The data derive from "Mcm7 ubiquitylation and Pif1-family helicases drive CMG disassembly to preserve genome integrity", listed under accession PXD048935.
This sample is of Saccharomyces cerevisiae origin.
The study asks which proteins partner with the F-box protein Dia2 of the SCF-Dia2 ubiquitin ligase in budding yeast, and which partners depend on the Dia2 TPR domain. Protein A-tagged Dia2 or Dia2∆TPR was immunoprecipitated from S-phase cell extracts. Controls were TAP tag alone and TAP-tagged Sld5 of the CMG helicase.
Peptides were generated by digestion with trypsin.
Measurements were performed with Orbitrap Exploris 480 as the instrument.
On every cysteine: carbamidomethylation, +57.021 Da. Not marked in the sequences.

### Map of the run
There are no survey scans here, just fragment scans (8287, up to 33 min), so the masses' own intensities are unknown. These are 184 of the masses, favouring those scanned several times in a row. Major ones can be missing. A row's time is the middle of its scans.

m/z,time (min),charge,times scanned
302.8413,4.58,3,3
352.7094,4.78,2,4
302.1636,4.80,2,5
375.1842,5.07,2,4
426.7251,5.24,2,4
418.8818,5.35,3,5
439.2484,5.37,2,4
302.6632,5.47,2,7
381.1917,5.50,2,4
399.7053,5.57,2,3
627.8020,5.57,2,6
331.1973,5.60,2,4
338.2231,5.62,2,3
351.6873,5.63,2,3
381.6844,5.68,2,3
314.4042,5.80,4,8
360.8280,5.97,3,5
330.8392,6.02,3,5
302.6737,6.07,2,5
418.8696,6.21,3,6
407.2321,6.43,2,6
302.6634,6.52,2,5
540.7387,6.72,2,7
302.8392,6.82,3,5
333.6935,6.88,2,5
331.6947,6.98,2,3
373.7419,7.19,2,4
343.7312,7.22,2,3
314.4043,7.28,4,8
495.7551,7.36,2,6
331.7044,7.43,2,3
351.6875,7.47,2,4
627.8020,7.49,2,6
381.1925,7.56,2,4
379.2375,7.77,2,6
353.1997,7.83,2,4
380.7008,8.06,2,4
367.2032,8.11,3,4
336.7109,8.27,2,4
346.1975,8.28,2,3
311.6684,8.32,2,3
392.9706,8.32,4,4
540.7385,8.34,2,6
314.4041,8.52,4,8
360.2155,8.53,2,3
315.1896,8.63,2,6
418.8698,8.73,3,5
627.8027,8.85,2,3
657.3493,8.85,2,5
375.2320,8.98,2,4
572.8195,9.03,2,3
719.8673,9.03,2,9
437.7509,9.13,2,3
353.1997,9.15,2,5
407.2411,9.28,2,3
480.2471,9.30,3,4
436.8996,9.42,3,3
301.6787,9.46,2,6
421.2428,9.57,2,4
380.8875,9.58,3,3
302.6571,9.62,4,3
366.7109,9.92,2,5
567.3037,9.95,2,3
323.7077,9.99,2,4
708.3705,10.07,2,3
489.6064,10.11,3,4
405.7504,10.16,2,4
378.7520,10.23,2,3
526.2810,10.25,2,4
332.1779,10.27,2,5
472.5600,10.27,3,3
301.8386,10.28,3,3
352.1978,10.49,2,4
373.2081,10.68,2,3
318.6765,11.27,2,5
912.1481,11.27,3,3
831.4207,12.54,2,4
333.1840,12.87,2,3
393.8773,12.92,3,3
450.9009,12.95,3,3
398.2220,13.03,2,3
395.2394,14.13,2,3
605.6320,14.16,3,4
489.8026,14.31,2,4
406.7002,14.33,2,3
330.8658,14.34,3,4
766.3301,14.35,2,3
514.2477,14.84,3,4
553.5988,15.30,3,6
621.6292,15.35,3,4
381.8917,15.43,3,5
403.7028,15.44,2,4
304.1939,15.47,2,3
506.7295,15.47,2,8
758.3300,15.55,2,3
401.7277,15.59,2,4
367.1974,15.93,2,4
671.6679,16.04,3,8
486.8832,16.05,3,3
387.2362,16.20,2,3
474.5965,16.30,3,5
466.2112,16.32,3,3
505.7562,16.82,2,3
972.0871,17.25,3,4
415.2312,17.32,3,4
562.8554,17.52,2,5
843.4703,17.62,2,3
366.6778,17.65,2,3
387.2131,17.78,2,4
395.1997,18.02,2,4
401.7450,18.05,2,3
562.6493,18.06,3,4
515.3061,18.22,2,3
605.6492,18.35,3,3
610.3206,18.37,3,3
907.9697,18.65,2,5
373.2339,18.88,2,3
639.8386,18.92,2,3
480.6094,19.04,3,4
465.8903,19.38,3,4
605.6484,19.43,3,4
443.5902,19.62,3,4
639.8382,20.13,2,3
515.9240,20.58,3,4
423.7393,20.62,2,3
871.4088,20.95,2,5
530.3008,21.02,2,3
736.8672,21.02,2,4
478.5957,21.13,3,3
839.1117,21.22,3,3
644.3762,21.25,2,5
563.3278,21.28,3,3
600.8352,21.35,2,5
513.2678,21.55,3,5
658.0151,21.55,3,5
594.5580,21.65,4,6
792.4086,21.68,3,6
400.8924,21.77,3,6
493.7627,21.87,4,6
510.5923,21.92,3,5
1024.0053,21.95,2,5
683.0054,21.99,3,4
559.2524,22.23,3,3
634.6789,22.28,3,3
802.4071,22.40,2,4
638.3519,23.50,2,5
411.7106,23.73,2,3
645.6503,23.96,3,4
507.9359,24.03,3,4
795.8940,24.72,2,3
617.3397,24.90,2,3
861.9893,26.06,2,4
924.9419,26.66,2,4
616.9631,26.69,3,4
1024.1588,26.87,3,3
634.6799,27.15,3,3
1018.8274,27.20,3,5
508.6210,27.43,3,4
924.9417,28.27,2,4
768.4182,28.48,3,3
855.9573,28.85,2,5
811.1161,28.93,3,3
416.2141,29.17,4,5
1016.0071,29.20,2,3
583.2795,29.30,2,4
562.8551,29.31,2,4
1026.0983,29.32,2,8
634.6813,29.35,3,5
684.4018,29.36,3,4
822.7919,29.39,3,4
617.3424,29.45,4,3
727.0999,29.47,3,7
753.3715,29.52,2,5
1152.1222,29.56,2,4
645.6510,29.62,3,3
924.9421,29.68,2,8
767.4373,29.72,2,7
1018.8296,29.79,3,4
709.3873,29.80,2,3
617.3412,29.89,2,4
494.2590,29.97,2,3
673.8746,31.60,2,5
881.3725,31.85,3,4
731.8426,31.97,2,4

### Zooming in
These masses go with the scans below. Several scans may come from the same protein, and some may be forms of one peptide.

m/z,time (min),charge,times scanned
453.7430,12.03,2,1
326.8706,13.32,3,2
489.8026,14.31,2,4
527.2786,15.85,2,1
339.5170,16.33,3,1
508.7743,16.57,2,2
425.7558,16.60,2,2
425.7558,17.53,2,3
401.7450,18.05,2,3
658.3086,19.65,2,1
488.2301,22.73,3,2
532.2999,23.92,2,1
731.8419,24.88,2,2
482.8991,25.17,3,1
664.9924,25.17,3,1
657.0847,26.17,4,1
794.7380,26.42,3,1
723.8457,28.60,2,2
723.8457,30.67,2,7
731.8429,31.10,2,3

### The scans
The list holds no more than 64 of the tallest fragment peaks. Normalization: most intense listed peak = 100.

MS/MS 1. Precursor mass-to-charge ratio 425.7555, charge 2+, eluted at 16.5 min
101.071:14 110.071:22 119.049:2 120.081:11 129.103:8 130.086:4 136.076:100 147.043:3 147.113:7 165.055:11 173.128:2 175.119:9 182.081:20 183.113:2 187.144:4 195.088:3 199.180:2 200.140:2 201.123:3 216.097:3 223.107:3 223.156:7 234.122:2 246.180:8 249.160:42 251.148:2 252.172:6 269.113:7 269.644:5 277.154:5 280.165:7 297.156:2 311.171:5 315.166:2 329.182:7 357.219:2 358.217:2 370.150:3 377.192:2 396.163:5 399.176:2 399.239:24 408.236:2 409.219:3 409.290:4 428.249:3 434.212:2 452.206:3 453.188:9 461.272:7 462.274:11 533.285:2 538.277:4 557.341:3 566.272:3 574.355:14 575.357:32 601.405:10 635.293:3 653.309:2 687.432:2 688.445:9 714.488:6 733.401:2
Interpretation: YILSQVK
Est. probability: 0.95
Explained peaks: 101.071 Imm-Q, 129.103 y1-H2O, 130.086 y1-NH3, 136.076 Imm-Y, 147.113 y1, 246.180 y2, 249.160 a2, 277.154 b2, 297.156 SQV-H2O internal, 311.171 LSQ-H2O internal, 315.166 SQV internal, 329.182 LSQ internal, 428.249 LSQV internal, 461.272 y4, 574.355 y5, 687.432 y6

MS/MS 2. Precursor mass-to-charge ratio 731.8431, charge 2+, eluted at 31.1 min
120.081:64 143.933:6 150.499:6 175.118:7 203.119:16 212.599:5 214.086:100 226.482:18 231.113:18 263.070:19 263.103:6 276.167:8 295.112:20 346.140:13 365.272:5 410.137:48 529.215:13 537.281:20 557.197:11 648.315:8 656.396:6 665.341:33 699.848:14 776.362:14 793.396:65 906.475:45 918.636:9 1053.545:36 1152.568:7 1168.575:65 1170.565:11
Interpretation: FM[Oxidation]DFLQQNFTR
Est. probability: 0.99
Explained peaks: 120.081 Imm-F, 175.118 y1, 231.113 b2-CH4SO, 263.070 M[Oxidation]D internal, 263.103 DF internal, 276.167 y2, 295.112 b2, 346.140 b3-CH4SO, 410.137 b3, 529.215 a4, 537.281 y4, 557.197 b4, 648.315 y5-NH3, 665.341 y5, 699.848 precursor-CH4SO 2+, 776.362 y6-NH3, 793.396 y6, 906.475 y7, 1053.545 y8, 1168.575 y9

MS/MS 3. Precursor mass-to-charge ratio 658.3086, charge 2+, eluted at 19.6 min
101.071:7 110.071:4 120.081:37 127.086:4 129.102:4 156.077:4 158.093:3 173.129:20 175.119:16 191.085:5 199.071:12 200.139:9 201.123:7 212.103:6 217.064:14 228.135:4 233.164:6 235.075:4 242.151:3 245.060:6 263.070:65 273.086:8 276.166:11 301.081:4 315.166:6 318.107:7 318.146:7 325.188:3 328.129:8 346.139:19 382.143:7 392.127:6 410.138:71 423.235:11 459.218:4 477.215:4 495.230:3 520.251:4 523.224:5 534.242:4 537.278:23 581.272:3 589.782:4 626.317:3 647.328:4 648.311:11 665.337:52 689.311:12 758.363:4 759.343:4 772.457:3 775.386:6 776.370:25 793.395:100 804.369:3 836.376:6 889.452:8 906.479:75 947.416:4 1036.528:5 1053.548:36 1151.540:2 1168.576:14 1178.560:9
Against scan 2, this peptide measures about 147.07 Da lighter. Recurring here: that scan's y1, y2, y4, y5, y6, y7, y8 and y9. Shifted by that mass: scan 2's b3 to 263.070 (b2 here), b4 to 410.138 (b3 here).
Interpretation: M[Oxidation]DFLQQNFTR
Est. probability: 0.99
Explained peaks: 101.071 Imm-Q, 120.081 Imm-F, 158.093 y1-NH3, 175.119 y1, 199.071 b2-CH4SO, 235.075 a2, 242.151 LQ internal, 245.060 b2-H2O, 263.070 b2, 276.166 y2, 346.139 b3-CH4SO, 382.143 a3, 392.127 b3-H2O, 410.138 b3, 423.235 y3, 495.230 a4, 520.251 y4-NH3, 523.224 b4, 537.278 y4, 647.328 y5-H2O, 648.311 y5-NH3, 665.337 y5, 775.386 y6-H2O, 776.370 y6-NH3, 793.395 y6, 889.452 y7-NH3, 906.479 y7, 1036.528 y8-NH3, 1053.548 y8, 1151.540 y9-NH3, 1168.576 y9

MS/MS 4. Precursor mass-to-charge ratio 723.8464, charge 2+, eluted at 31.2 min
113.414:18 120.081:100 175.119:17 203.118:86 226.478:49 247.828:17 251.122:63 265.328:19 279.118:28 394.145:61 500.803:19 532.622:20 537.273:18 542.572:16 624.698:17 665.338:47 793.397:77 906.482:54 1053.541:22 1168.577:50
Relative to scan 2, the neutral mass is about 15.99 Da lighter. The peaks in common include that scan's y1, y4, y5, y6, y7, y8 and y9. Moved by the same mass: that scan's b2 to 279.118, b3 to 394.145.
Interpretation: FMDFLQQNFTR
Est. probability: 0.99
Explained peaks: 120.081 Imm-F, 175.119 y1, 251.122 a2, 279.118 b2, 394.145 b3, 537.273 y4, 665.338 y5, 793.397 y6, 906.482 y7, 1053.541 y8, 1168.577 y9

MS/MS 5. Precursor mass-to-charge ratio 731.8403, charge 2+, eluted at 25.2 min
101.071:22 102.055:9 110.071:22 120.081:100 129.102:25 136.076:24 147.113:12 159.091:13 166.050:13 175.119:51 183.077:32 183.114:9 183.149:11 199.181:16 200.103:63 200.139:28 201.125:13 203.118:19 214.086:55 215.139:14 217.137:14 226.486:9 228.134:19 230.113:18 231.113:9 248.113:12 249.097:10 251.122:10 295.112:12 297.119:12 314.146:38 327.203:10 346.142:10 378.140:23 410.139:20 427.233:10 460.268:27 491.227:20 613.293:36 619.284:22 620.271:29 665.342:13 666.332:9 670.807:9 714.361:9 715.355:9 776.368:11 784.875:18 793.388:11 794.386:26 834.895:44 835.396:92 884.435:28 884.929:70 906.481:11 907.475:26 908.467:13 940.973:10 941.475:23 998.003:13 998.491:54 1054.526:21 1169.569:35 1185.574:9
The same precursor as scan 2, but 6 min earlier. Recurring here: that scan's b2, b3, y1, y5 and y7.
Interpretation: FM[Oxidation]DFLQQNFTR
Est. probability: 0.99
Explained peaks: 101.071 Imm-Q, 120.081 Imm-F, 175.119 y1, 231.113 b2-CH4SO, 295.112 b2, 346.142 b3-CH4SO, 410.139 b3, 665.342 y5, 776.368 y6-NH3, 906.481 y7

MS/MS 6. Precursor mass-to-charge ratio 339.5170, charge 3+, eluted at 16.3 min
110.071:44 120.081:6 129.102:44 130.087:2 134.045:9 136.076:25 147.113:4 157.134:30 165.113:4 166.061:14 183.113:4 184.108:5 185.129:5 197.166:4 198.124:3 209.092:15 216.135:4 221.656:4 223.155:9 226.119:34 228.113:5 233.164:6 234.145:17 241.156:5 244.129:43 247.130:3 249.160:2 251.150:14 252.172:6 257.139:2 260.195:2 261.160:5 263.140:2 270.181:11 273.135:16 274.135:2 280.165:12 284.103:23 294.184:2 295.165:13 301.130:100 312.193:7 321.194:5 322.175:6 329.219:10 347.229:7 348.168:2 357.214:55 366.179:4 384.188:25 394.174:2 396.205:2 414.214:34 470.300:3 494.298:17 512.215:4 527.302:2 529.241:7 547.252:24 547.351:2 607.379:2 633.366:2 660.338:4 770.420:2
Interpretation: DKILYHLD
Est. probability: 0.99
Explained peaks: 110.071 Imm-H, 134.045 y1, 136.076 Imm-Y, 216.135 a2, 226.119 b2-H2O, 244.129 b2, 247.130 y2, 329.219 a3, 357.214 b3, 366.179 y3-H2O, 384.188 y3, 414.214 LYH internal, 470.300 b4, 527.302 ILYH internal, 529.241 y4-H2O, 547.252 y4, 633.366 b5, 660.338 y5, 770.420 b6

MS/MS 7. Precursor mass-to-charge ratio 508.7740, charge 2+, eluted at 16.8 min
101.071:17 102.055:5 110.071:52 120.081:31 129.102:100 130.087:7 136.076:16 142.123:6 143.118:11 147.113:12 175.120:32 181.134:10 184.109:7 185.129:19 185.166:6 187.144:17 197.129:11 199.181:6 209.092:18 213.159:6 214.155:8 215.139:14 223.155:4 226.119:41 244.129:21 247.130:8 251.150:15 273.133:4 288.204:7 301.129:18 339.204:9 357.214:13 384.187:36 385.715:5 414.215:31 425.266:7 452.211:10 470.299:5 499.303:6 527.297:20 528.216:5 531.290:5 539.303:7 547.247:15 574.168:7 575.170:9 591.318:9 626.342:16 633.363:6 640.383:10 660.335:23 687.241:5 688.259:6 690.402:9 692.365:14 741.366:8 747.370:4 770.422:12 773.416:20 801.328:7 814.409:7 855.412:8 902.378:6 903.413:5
The same neutral mass as scan 6, in a different charge state. Recurring here: scan 6's b3, b4, b5, b6, y2, y3, y4 and y5.
Interpretation: DKILYHLD
Est. probability: 0.98
Explained peaks: 110.071 Imm-H, 136.076 Imm-Y, 226.119 b2-H2O, 244.129 b2, 247.130 y2, 339.204 b3-H2O, 357.214 b3, 384.187 y3, 385.715 b6 2+, 414.215 LYH internal, 470.299 b4, 527.297 ILYH internal, 547.247 y4, 633.363 b5, 660.335 y5, 770.422 b6, 773.416 y6

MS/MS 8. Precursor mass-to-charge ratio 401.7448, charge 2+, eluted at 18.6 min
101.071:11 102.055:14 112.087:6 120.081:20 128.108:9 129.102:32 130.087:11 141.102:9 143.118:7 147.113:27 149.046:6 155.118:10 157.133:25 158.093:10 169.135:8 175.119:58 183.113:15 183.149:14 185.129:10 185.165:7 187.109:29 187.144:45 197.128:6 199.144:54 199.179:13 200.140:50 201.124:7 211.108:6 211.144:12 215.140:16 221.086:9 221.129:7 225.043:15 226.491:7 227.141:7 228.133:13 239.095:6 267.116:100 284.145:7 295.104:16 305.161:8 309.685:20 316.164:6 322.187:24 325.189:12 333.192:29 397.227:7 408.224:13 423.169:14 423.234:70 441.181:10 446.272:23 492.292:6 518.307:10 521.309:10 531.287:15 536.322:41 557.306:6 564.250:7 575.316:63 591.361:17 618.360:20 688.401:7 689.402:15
Interpretation: LAPINFK
Est. probability: 0.80
Other possibilities: other (confidence 0.20)
Explained peaks: 120.081 Imm-F, 129.102 y1-H2O, 130.087 y1-NH3, 147.113 y1, 157.133 a2, 185.129 b2, 309.685 y5 2+, 408.224 y3, 521.309 y4, 618.360 y5, 689.402 y6

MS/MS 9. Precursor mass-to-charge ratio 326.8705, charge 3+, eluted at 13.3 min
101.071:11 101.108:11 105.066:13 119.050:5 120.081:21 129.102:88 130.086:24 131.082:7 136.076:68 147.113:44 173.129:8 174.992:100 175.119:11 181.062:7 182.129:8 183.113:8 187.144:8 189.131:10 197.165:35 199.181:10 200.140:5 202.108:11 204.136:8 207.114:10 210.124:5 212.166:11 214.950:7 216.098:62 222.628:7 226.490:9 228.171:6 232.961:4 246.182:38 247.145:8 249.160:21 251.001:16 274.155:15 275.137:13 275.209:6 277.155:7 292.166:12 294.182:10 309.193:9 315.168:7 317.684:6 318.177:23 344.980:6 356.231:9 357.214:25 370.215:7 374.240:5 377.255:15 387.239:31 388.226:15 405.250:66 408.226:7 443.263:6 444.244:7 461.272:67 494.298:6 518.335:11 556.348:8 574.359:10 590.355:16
Against scan 1, the neutral mass is about 128.09 Da heavier. Recurring here: that scan's y1, y2, y4 and y5. Moved by the same mass: that scan's b2 to 405.250 (b3 here).
Interpretation: KYILSQVK
Est. probability: 0.99
Explained peaks: 101.071 Imm-Q, 101.108 a1, 129.102 y1-H2O, 130.086 y1-NH3, 136.076 Imm-Y, 147.113 y1, 216.098 SQ internal, 222.628 y4-NH3 2+, 228.171 y2-H2O, 246.182 y2, 249.160 YI-CO internal, 274.155 b2-H2O, 275.137 b2-NH3, 277.155 YI internal, 292.166 b2, 294.182 b5-H2O 2+, 315.168 SQV internal, 356.231 y3-H2O, 357.214 y3-NH3, 374.240 y3, 377.255 a3, 387.239 b3-H2O, 388.226 b3-NH3, 405.250 b3, 443.263 y4-H2O, 444.244 y4-NH3, 461.272 y4, 518.335 b4, 556.348 y5-H2O, 574.359 y5

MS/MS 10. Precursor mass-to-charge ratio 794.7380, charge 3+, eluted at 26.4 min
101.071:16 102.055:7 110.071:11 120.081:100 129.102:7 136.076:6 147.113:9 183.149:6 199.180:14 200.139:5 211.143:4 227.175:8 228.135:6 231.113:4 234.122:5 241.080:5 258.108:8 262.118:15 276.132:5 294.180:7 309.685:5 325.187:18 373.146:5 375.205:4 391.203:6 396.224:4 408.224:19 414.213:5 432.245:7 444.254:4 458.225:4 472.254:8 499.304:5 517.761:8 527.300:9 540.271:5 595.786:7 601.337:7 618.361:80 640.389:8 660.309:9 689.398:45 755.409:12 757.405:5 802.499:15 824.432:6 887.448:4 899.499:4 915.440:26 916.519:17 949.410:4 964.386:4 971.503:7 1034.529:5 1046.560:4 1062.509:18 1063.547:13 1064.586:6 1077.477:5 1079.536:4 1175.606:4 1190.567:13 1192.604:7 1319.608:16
Interpretation: ILYHLDCFQEFNLAPINFK
Est. probability: 0.99
Explained peaks: 101.071 Imm-Q, 102.055 Imm-E, 110.071 Imm-H, 120.081 Imm-F, 129.102 y1-H2O, 136.076 Imm-Y, 147.113 y1, 183.149 PI-CO internal, 199.180 a2, 200.139 NL-CO internal, 211.143 PI internal, 227.175 b2, 228.135 NL internal, 234.122 FN-CO internal, 258.108 QE internal, 262.118 FN internal, 276.132 FQ internal, 294.180 y2, 309.685 y5 2+, 325.187 PIN internal, 375.205 FNL internal, 396.224 NLAP internal, 408.224 y3, 414.213 LYH internal, 458.225 b7 2+, 472.254 PINF internal, 499.304 a4, 527.300 b4, 595.786 b9 2+, 601.337 y5-NH3, 618.361 y5, 660.309 b10 2+, 689.398 y6, 755.409 b6, 887.448 a7, 899.499 y8-NH3, 915.440 b7, 916.519 y8, 1046.560 y9-NH3, 1062.509 b8, 1175.606 y10-NH3, 1190.567 b9, 1319.608 b10

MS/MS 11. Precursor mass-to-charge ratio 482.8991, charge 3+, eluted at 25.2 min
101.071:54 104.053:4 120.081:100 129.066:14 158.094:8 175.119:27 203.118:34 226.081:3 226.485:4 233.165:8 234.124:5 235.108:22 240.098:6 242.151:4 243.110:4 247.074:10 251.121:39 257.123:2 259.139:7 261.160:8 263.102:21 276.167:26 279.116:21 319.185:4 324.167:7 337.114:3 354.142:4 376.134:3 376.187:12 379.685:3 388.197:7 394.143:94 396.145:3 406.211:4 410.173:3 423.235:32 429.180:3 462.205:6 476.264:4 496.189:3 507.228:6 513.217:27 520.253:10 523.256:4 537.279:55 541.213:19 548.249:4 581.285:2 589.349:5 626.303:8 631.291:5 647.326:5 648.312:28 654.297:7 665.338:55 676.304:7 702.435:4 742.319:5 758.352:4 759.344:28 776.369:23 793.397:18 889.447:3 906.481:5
Same neutral mass as scan 4, in a different charge state, but 6 min earlier. Recurring here: scan 4's b2, b3, y1, y4, y5, y6 and y7.
Interpretation: FMDFLQQNFTR
Est. probability: 0.99
Explained peaks: 101.071 Imm-Q, 104.053 Imm-M, 120.081 Imm-F, 158.094 y1-NH3, 175.119 y1, 203.118 y3-H2O 2+, 233.165 FL-CO internal, 235.108 DF-CO internal, 242.151 LQ internal, 243.110 QN internal, 247.074 MD internal, 251.121 a2, 257.123 QQ internal, 259.139 y2-NH3, 261.160 FL internal, 263.102 DF internal, 276.167 y2, 279.116 b2, 324.167 y5-H2O 2+, 376.134 b3-H2O, 376.187 DFL internal, 388.197 y6-H2O 2+, 394.143 b3, 406.211 y3-NH3, 423.235 y3, 507.228 MDFL internal, 513.217 a4, 520.253 y4-NH3, 537.279 y4, 541.213 b4, 626.303 a5, 647.326 y5-H2O, 648.312 y5-NH3, 654.297 b5, 665.338 y5, 776.369 y6-NH3, 793.397 y6, 889.447 y7-NH3, 906.481 y7

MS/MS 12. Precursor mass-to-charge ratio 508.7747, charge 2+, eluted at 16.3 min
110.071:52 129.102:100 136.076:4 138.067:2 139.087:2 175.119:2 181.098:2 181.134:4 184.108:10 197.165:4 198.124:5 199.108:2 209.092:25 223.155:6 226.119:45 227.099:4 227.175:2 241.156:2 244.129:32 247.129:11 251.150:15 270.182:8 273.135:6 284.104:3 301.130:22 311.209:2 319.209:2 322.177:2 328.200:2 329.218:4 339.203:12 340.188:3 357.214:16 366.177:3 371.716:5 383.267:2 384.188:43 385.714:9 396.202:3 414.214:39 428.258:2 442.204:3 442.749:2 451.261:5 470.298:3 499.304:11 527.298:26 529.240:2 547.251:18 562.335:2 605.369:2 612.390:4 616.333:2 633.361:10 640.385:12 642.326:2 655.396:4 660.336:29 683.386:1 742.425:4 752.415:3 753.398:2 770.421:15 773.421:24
Same precursor as scan 7. The peaks in common include scan 7's b5, b6, b6 2+, y2, y3, y4, y5 and y6.
Interpretation: DKILYHLD
Est. probability: 0.99
Explained peaks: 110.071 Imm-H, 136.076 Imm-Y, 223.155 HL-CO internal, 226.119 b2-H2O, 227.175 IL internal, 244.129 b2, 247.129 y2, 251.150 HL internal, 273.135 YH-CO internal, 301.130 YH internal, 329.218 a3, 339.203 b3-H2O, 340.188 b3-NH3, 357.214 b3, 366.177 y3-H2O, 384.188 y3, 385.714 b6 2+, 414.214 LYH internal, 442.749 y7-NH3 2+, 451.261 y7 2+, 470.298 b4, 527.298 ILYH internal, 529.240 y4-H2O, 547.251 y4, 605.369 a5, 616.333 b5-NH3, 633.361 b5, 642.326 y5-H2O, 660.336 y5, 742.425 a6, 752.415 b6-H2O, 753.398 b6-NH3, 770.421 b6, 773.421 y6

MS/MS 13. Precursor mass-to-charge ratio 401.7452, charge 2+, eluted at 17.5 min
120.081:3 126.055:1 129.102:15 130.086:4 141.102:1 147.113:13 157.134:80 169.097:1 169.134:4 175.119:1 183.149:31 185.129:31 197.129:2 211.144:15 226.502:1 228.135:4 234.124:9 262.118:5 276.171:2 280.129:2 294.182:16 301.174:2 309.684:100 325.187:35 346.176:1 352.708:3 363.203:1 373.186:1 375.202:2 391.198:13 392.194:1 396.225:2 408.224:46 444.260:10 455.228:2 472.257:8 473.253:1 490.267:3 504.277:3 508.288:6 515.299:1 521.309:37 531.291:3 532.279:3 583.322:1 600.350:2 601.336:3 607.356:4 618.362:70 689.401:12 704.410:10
Compared with scan 10, the neutral mass is about 1579.72 Da lighter. Recurring here: scan 10's y1, y2, y3, y5, y5 2+ and y6.
Interpretation: LAPINFK
Est. probability: 0.99
Explained peaks: 120.081 Imm-F, 129.102 y1-H2O, 130.086 y1-NH3, 141.102 AP-CO internal, 147.113 y1, 157.134 a2, 169.097 AP internal, 183.149 PI-CO internal, 185.129 b2, 211.144 PI internal, 228.135 IN internal, 234.124 NF-CO internal, 262.118 NF internal, 276.171 y2-H2O, 294.182 y2, 301.174 y5-NH3 2+, 309.684 y5 2+, 325.187 PIN internal, 375.202 INF internal, 391.198 y3-NH3, 396.225 APIN internal, 408.224 y3, 472.257 PINF internal, 504.277 y4-NH3, 521.309 y4, 601.336 y5-NH3, 618.362 y5, 689.401 y6

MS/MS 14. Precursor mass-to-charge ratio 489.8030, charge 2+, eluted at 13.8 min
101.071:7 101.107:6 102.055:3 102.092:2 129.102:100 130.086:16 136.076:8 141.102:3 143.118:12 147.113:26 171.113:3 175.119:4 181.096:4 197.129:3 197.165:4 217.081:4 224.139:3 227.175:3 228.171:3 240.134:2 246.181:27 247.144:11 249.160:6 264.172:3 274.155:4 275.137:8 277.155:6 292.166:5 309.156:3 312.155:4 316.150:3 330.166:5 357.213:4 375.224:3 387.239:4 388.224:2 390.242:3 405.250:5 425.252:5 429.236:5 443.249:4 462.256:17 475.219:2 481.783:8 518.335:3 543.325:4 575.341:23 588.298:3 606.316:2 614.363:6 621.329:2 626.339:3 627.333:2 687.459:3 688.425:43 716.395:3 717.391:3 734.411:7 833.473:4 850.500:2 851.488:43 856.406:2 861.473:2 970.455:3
The same neutral mass as scan 9, at another charge and at about the same time. Recurring here: scan 9's b2, b3, b4, y1 and y2.
Interpretation: KYILSQVK
Est. probability: 0.99
Explained peaks: 101.071 Imm-Q, 101.107 a1, 129.102 y1-H2O, 130.086 y1-NH3, 136.076 Imm-Y, 147.113 y1, 228.171 y2-H2O, 246.181 y2, 264.172 a2, 274.155 b2-H2O, 275.137 b2-NH3, 292.166 b2, 357.213 y3-NH3, 387.239 b3-H2O, 388.224 b3-NH3, 390.242 YIL internal, 405.250 b3, 518.335 b4, 716.395 b6-NH3, 833.473 y7-NH3, 850.500 y7

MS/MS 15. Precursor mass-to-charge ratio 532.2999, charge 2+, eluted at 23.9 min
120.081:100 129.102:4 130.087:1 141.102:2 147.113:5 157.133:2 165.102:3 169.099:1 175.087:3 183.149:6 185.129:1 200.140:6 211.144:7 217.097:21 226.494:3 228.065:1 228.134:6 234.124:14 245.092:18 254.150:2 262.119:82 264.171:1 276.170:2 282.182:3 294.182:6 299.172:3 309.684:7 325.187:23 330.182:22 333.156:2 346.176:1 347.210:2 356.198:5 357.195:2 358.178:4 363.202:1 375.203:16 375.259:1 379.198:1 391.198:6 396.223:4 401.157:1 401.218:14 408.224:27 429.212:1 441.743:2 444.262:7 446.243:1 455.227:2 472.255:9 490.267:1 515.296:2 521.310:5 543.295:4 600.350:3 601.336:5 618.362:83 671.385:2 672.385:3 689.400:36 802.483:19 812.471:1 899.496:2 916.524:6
Relative to scan 13, the neutral mass is about 261.11 Da heavier. Recurring here: scan 13's y1, y2, y3, y4, y5, y5 2+ and y6. Moved by the same mass: that scan's b2 to 446.243 (b4 here).
Interpretation: FNLAPINFK
Est. probability: 0.99
Explained peaks: 120.081 Imm-F, 129.102 y1-H2O, 130.087 y1-NH3, 141.102 AP-CO internal, 147.113 y1, 157.133 LA-CO internal, 169.099 AP internal, 183.149 PI-CO internal, 185.129 LA internal, 200.140 NL-CO internal, 211.144 PI internal, 228.134 NL internal, 234.124 a2, 245.092 b2-NH3, 262.119 b2, 276.170 y2-H2O, 282.182 LAP internal, 294.182 y2, 299.172 NLA internal, 309.684 y5 2+, 325.187 PIN internal, 347.210 a3, 357.195 b3-H2O, 358.178 b3-NH3, 375.203 b3, 391.198 y3-NH3, 396.223 NLAP internal, 408.224 y3, 429.212 b4-NH3, 446.243 b4, 472.255 PINF internal, 515.296 a5, 521.310 y4, 543.295 b5, 601.336 y5-NH3, 618.362 y5, 689.400 y6, 802.483 y7, 899.496 y8-NH3, 916.524 y8

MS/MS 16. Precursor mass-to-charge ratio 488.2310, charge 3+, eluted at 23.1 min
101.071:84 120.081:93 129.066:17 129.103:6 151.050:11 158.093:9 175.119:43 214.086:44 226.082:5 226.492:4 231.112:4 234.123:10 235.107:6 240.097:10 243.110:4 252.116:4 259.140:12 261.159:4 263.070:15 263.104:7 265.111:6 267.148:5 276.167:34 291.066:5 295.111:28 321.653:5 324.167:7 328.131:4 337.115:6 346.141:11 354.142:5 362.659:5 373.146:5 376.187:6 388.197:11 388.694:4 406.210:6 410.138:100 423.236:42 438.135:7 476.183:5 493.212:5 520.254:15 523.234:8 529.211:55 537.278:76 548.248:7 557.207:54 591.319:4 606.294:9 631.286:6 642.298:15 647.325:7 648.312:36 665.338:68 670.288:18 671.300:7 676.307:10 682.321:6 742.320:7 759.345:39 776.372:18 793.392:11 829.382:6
Same neutral mass as scan 2, at another charge, but 8 min earlier. Recurring here: scan 2's b2, b3, b4, y1, y2, y4, y5 and y6.
Interpretation: FM[Oxidation]DFLQQNFTR
Est. probability: 0.99
Explained peaks: 101.071 Imm-Q, 120.081 Imm-F, 158.093 y1-NH3, 175.119 y1, 231.112 b2-CH4SO, 235.107 DF-CO internal, 243.110 QN internal, 259.140 y2-NH3, 261.159 FL internal, 263.070 M[Oxidation]D internal, 263.104 DF internal, 276.167 y2, 295.111 b2, 324.167 y5-H2O 2+, 346.141 b3-CH4SO, 376.187 DFL internal, 388.197 y6-H2O 2+, 406.210 y3-NH3, 410.138 b3, 423.236 y3, 493.212 b4-CH4SO, 520.254 y4-NH3, 529.211 a4, 537.278 y4, 557.207 b4, 606.294 b5-CH4SO, 642.298 a5, 647.325 y5-H2O, 648.312 y5-NH3, 665.338 y5, 670.288 b5, 776.372 y6-NH3, 793.392 y6

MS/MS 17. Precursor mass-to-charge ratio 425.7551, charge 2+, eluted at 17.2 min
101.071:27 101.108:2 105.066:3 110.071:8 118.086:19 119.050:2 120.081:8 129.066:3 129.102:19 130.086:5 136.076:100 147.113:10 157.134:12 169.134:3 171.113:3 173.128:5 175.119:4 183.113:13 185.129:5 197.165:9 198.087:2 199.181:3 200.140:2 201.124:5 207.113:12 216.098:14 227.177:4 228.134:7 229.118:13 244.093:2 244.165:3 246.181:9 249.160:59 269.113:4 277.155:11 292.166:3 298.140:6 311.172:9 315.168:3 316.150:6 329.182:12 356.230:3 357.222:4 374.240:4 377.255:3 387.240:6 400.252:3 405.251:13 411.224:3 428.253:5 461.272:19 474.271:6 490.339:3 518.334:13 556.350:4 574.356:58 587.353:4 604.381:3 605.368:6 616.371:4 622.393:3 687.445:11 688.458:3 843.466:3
Same precursor as scan 1. Recurring here: that scan's b2, y1, y2, y4, y5 and y6.
Interpretation: YILSQVK
Est. probability: 0.99
Explained peaks: 101.071 Imm-Q, 101.108 Imm-K, 129.102 y1-H2O, 130.086 y1-NH3, 136.076 Imm-Y, 147.113 y1, 173.128 LS-CO internal, 183.113 LS-H2O internal, 198.087 SQ-H2O internal, 199.181 IL-CO internal, 200.140 QV-CO internal, 201.124 LS internal, 216.098 SQ internal, 227.177 IL internal, 228.134 QV internal, 246.181 y2, 249.160 a2, 277.155 b2, 311.172 LSQ-H2O internal, 315.168 SQV internal, 329.182 LSQ internal, 356.230 y3-H2O, 374.240 y3, 428.253 LSQV internal, 461.272 y4, 556.350 y5-H2O, 574.356 y5, 687.445 y6

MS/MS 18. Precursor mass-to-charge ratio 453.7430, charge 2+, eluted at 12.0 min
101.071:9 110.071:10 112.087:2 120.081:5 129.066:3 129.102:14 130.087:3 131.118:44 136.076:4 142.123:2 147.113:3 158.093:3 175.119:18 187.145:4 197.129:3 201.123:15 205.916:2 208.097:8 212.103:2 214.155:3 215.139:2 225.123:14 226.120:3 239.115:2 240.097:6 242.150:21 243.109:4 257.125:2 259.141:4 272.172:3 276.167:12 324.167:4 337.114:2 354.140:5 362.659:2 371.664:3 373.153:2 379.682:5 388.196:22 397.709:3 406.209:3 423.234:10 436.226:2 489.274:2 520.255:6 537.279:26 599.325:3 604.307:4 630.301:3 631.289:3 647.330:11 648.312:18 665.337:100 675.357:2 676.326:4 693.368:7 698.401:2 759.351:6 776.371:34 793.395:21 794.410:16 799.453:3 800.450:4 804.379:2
Against scan 11, the neutral mass is about 540.20 Da lighter. The peaks in common include scan 11's y1, y2, y3, y4, y5 and y6.
Interpretation: LQQNFTR
Est. probability: 0.99
Explained peaks: 101.071 Imm-Q, 112.087 Imm-R-NH3, 120.081 Imm-F, 158.093 y1-NH3, 175.119 y1, 214.155 a2, 225.123 b2-NH3, 242.150 b2, 243.109 QN internal, 257.125 QQ internal, 259.141 y2-NH3, 276.167 y2, 324.167 y5-H2O 2+, 388.196 y6-H2O 2+, 406.209 y3-NH3, 423.234 y3, 520.255 y4-NH3, 537.279 y4, 647.330 y5-H2O, 648.312 y5-NH3, 665.337 y5, 776.371 y6-NH3, 793.395 y6

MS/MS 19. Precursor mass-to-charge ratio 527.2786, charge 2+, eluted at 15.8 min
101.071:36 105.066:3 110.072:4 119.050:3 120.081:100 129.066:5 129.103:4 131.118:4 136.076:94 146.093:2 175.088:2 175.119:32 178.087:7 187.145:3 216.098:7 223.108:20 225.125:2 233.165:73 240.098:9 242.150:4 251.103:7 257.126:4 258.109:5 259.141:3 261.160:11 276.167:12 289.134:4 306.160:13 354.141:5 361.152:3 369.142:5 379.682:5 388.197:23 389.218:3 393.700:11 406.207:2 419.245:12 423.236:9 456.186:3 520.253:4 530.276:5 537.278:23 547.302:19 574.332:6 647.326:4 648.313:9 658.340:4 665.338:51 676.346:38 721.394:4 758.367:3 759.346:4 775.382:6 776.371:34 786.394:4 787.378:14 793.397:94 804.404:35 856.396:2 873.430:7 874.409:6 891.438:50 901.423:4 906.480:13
Relative to scan 18, this peptide measures about 147.07 Da heavier. Recurring here: that scan's y1, y2, y3, y4, y5 and y6. Moved by the same mass: that scan's b2 to 389.218 (b3 here).
Interpretation: FLQQNFTR
Est. probability: 0.99
Explained peaks: 101.071 Imm-Q, 120.081 Imm-F, 175.119 y1, 233.165 a2, 242.150 LQ internal, 257.126 QQ internal, 259.141 y2-NH3, 261.160 b2, 276.167 y2, 388.197 y6-H2O 2+, 389.218 b3, 406.207 y3-NH3, 423.236 y3, 520.253 y4-NH3, 537.278 y4, 647.326 y5-H2O, 648.313 y5-NH3, 665.338 y5, 775.382 y6-H2O, 776.371 y6-NH3, 793.397 y6, 906.480 y7

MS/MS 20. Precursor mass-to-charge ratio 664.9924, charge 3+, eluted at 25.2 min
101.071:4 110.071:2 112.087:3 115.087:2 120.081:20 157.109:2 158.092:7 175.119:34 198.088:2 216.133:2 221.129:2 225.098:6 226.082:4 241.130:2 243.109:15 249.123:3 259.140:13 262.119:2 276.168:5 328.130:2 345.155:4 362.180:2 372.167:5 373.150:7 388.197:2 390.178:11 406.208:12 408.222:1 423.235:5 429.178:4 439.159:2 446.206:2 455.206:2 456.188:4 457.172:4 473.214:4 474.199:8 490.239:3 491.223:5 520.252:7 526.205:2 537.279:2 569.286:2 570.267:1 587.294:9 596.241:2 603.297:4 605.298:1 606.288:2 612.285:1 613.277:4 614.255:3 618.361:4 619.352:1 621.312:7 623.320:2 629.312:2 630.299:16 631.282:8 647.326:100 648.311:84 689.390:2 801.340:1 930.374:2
Against scan 10, this peptide measures about 389.24 Da lighter. The peaks in common include scan 10's y3, y5 and y6. Moved by the same mass: scan 10's b7 to 526.205 (b4 here), b9 to 801.340 (b6 here), b10 to 930.374 (b7 here).
Interpretation: HLDCFQEFNLAPINFK
Est. probability: 0.65
Other possibilities: other (confidence 0.35)
Explained peaks: 101.071 Imm-Q, 110.071 Imm-H, 120.081 Imm-F, 276.168 y2-H2O, 328.130 b5-H2O 2+, 408.222 y3, 457.172 b7-NH3 2+, 526.205 b4, 596.241 b9 2+, 618.361 y5, 689.390 y6, 801.340 b6, 930.374 b7

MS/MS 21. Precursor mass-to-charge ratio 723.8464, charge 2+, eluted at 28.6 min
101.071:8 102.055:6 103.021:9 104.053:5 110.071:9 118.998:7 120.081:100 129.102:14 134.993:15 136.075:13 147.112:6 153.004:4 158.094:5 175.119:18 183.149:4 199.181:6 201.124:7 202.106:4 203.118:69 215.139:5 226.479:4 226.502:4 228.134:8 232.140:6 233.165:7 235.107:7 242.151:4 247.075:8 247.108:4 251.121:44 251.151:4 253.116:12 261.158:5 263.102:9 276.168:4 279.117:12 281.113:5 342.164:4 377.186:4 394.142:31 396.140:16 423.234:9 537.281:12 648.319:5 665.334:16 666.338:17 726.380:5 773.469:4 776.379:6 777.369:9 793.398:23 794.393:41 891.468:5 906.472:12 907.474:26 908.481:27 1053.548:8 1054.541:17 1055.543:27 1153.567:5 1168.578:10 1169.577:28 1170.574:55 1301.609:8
The same precursor as scan 4, but 3 min earlier. The peaks in common include scan 4's b3, y1, y4, y5, y6, y7, y8 and y9.
Interpretation: FMDFLQQNFTR
Est. probability: 0.99
Explained peaks: 101.071 Imm-Q, 104.053 Imm-M, 120.081 Imm-F, 158.094 y1-NH3, 175.119 y1, 251.121 a2, 276.168 y2, 279.117 b2, 394.142 b3, 423.234 y3, 537.281 y4, 648.319 y5-NH3, 665.334 y5, 776.379 y6-NH3, 793.398 y6, 906.472 y7, 1053.548 y8, 1168.578 y9

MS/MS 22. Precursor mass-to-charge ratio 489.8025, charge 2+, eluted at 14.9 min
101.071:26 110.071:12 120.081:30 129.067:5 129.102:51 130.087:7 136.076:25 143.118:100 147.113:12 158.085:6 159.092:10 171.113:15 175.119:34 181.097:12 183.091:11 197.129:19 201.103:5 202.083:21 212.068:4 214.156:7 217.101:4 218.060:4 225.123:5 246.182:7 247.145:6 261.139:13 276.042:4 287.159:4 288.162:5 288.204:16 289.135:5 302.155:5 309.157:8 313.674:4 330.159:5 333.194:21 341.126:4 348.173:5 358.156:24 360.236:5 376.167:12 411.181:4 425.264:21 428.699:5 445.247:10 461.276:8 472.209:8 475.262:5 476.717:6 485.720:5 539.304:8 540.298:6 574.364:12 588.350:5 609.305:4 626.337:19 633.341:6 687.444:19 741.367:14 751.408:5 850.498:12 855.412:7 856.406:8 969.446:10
Same neutral mass as scan 9, in a different charge state, but 2 min later. Shared peaks include that scan's y1, y2, y4 and y5.
Interpretation: KYILSQVK
Est. probability: 0.90
Explained peaks: 101.071 Imm-Q, 129.102 y1-H2O, 130.087 y1-NH3, 136.076 Imm-Y, 147.113 y1, 246.182 y2, 461.276 y4, 574.364 y5, 588.350 b5-NH3, 687.444 y6, 850.498 y7

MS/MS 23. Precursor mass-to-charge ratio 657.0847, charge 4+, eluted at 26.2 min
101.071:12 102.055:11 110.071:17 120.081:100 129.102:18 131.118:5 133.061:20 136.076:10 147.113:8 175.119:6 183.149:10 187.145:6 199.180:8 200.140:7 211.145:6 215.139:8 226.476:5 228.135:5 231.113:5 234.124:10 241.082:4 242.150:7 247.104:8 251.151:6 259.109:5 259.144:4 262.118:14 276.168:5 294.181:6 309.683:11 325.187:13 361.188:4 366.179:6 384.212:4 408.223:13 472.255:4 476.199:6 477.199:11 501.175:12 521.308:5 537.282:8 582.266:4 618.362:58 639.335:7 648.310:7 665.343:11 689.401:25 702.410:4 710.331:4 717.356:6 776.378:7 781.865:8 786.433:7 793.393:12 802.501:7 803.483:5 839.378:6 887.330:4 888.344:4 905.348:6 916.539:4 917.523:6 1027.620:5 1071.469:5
Compared with scan 10, the neutral mass is about 243.12 Da heavier. Shared peaks include that scan's y1, y2, y3, y5, y5 2+, y6 and y8. Shifted by that mass, divided by the ion's charge: that scan's b9 2+ to 717.356 (b11 2+ here), b10 2+ to 781.865 (b12 2+ here).
Interpretation: DKILYHLDCFQEFNLAPINFK
Est. probability: 0.90
Explained peaks: 101.071 Imm-Q, 102.055 Imm-E, 110.071 Imm-H, 120.081 Imm-F, 129.102 y1-H2O, 136.076 Imm-Y, 147.113 y1, 183.149 PI-CO internal, 200.140 NL-CO internal, 211.145 PI internal, 228.135 NL internal, 234.124 FN-CO internal, 251.151 HL internal, 262.118 FN internal, 294.181 y2, 309.683 y5 2+, 325.187 PIN internal, 366.179 HLD internal, 408.223 y3, 472.255 PINF internal, 521.308 y4, 618.362 y5, 689.401 y6, 717.356 b11 2+, 781.865 b12 2+, 916.539 y8

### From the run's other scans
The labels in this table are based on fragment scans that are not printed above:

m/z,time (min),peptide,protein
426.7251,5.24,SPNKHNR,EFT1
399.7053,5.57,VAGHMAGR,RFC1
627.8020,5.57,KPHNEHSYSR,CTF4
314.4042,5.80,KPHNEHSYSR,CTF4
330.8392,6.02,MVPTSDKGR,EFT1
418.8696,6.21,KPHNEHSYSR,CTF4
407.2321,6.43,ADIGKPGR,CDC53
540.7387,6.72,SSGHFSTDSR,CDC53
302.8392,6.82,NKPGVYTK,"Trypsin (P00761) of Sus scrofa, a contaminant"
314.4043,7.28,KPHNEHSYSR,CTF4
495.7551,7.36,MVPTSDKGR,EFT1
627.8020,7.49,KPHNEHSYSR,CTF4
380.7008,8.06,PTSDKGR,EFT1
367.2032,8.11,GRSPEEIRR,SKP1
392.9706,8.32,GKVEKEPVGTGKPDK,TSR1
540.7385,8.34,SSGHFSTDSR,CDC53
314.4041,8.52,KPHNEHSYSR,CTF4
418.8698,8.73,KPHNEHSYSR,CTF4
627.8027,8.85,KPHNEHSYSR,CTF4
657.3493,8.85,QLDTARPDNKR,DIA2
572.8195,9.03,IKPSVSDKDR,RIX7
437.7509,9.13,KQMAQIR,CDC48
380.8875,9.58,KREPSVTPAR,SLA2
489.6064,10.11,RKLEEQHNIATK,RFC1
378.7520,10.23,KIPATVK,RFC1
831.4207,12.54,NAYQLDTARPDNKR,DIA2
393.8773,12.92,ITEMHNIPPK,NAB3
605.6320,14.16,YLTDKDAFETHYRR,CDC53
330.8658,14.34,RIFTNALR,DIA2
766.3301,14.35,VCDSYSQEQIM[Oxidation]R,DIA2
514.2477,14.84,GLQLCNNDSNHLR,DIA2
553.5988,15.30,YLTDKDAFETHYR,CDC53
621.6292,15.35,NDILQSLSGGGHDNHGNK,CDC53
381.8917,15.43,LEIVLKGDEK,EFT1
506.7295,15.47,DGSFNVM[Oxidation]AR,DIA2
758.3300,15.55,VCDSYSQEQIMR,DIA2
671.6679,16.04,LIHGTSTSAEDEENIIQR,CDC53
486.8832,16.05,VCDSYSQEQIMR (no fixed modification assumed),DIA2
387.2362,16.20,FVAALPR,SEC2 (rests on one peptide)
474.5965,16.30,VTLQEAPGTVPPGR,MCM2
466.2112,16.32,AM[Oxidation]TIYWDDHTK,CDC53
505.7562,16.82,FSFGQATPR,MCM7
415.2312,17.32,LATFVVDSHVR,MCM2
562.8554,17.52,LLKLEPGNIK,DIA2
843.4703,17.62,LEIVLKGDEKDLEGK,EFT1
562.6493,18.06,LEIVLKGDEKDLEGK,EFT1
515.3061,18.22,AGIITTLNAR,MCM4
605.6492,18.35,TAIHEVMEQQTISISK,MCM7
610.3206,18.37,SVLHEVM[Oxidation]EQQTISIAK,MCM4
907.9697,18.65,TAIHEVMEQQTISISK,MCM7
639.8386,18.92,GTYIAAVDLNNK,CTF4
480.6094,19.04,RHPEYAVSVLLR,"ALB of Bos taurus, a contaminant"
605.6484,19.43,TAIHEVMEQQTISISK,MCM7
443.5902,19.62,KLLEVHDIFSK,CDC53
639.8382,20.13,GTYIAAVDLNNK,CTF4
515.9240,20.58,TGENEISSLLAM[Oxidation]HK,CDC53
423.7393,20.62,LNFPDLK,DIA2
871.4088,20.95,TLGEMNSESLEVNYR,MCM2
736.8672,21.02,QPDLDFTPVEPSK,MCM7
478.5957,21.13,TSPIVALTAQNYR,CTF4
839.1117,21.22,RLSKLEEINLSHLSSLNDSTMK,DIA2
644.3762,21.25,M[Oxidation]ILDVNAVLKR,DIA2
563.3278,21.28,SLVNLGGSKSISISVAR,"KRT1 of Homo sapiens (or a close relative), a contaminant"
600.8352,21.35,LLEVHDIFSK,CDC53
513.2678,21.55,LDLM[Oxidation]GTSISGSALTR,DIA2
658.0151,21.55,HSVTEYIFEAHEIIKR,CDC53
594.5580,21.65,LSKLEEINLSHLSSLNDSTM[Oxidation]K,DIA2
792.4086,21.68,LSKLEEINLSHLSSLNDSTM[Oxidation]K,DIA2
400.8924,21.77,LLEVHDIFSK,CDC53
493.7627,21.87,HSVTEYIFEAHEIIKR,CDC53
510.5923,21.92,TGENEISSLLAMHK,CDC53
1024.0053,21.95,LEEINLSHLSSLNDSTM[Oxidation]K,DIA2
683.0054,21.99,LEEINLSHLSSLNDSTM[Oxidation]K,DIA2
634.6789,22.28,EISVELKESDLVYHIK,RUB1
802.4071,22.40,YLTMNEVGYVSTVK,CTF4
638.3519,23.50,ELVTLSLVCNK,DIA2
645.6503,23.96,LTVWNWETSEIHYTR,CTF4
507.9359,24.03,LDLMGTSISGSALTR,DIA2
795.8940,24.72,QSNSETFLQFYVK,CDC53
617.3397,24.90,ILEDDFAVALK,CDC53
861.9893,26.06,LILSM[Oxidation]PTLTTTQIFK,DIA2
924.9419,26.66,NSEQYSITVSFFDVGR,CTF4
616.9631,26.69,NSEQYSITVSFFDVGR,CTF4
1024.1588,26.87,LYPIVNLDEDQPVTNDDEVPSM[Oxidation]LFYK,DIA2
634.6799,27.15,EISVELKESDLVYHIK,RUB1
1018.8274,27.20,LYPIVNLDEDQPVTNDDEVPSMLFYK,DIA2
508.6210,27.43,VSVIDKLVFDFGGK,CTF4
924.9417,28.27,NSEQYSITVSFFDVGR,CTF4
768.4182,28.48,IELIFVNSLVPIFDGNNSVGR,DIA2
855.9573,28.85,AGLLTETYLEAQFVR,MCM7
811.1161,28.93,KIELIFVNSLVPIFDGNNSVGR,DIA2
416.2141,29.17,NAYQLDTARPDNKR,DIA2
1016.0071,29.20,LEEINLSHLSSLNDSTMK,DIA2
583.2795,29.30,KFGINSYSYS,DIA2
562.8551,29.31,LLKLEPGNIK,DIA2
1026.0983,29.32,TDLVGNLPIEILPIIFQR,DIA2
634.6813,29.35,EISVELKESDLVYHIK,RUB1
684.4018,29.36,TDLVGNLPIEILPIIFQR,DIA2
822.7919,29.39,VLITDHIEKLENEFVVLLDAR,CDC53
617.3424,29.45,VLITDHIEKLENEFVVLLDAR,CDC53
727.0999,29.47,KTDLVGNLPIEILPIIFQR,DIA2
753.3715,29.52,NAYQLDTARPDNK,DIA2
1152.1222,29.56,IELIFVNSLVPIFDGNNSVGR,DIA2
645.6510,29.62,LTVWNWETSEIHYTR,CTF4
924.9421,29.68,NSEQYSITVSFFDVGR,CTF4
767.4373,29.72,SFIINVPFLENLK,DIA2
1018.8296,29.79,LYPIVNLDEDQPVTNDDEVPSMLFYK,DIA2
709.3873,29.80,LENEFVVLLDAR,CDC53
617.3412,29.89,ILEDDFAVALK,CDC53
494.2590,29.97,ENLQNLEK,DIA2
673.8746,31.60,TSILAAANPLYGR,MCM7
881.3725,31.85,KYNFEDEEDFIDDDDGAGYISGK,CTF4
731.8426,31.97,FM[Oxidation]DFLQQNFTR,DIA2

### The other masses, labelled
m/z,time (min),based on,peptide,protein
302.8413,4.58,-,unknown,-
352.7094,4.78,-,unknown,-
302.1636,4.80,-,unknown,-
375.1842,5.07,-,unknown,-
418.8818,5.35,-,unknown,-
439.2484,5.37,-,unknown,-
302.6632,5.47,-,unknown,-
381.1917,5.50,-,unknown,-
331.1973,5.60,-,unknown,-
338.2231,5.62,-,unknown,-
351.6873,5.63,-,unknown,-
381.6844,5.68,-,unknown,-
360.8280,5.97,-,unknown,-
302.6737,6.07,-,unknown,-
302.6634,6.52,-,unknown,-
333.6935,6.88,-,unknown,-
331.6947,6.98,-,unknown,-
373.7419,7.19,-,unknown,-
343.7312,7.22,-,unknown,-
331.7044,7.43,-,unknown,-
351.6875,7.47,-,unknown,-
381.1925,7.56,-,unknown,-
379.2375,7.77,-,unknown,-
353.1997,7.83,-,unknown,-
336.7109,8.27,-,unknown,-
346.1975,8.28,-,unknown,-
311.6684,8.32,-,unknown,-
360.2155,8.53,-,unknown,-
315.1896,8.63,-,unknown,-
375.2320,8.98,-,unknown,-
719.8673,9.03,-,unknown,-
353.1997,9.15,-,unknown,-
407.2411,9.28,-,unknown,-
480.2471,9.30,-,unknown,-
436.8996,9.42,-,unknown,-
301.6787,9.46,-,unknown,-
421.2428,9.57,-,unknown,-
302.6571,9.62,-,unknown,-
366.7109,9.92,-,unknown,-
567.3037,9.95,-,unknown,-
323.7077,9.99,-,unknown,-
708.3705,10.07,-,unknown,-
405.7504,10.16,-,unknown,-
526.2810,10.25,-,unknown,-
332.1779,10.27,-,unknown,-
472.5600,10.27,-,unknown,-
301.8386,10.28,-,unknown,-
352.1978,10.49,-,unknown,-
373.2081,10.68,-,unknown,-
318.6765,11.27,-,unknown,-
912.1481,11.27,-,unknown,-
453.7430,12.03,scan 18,LQQNFTR,DIA2
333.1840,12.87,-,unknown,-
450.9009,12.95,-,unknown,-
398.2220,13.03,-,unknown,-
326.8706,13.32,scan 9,KYILSQVK,DIA2
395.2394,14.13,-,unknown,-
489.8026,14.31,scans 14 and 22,KYILSQVK,DIA2
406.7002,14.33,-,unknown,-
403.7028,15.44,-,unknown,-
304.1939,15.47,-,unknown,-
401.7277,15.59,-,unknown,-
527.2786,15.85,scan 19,FLQQNFTR,DIA2
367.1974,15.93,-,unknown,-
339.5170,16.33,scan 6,DKILYHLD,DIA2
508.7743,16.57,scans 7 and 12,DKILYHLD,DIA2
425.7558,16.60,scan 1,YILSQVK,DIA2
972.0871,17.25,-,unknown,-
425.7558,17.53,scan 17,YILSQVK,DIA2
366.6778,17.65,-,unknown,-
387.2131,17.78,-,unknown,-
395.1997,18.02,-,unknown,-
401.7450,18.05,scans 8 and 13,LAPINFK,DIA2
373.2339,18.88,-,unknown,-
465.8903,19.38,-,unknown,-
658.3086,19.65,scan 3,M[Oxidation]DFLQQNFTR,DIA2
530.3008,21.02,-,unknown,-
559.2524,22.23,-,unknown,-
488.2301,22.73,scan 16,FM[Oxidation]DFLQQNFTR,DIA2
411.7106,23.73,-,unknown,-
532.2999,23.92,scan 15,FNLAPINFK,DIA2
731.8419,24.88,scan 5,FM[Oxidation]DFLQQNFTR,DIA2
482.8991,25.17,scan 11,FMDFLQQNFTR,DIA2
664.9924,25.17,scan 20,HLDCFQEFNLAPINFK (uncertain),"DIA2, if the peptide is right"
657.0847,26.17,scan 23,DKILYHLDCFQEFNLAPINFK,DIA2
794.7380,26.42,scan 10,ILYHLDCFQEFNLAPINFK,DIA2
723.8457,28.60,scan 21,FMDFLQQNFTR,DIA2
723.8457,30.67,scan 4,FMDFLQQNFTR,DIA2
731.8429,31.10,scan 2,FM[Oxidation]DFLQQNFTR,DIA2

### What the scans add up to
- Scans 1, 2, 3, 4, 5, 6, 7, 9, 10, 11, 12, 13, 14, 15, 16, 17, 18, 19, 21, 22 and 23: 11 peptides of Protein DIA2 (DIA2, Q08496). These scans cover residues 239-259, 264-274 and 278-285 of its 732 residues. Scans 8 and 20 may belong here too.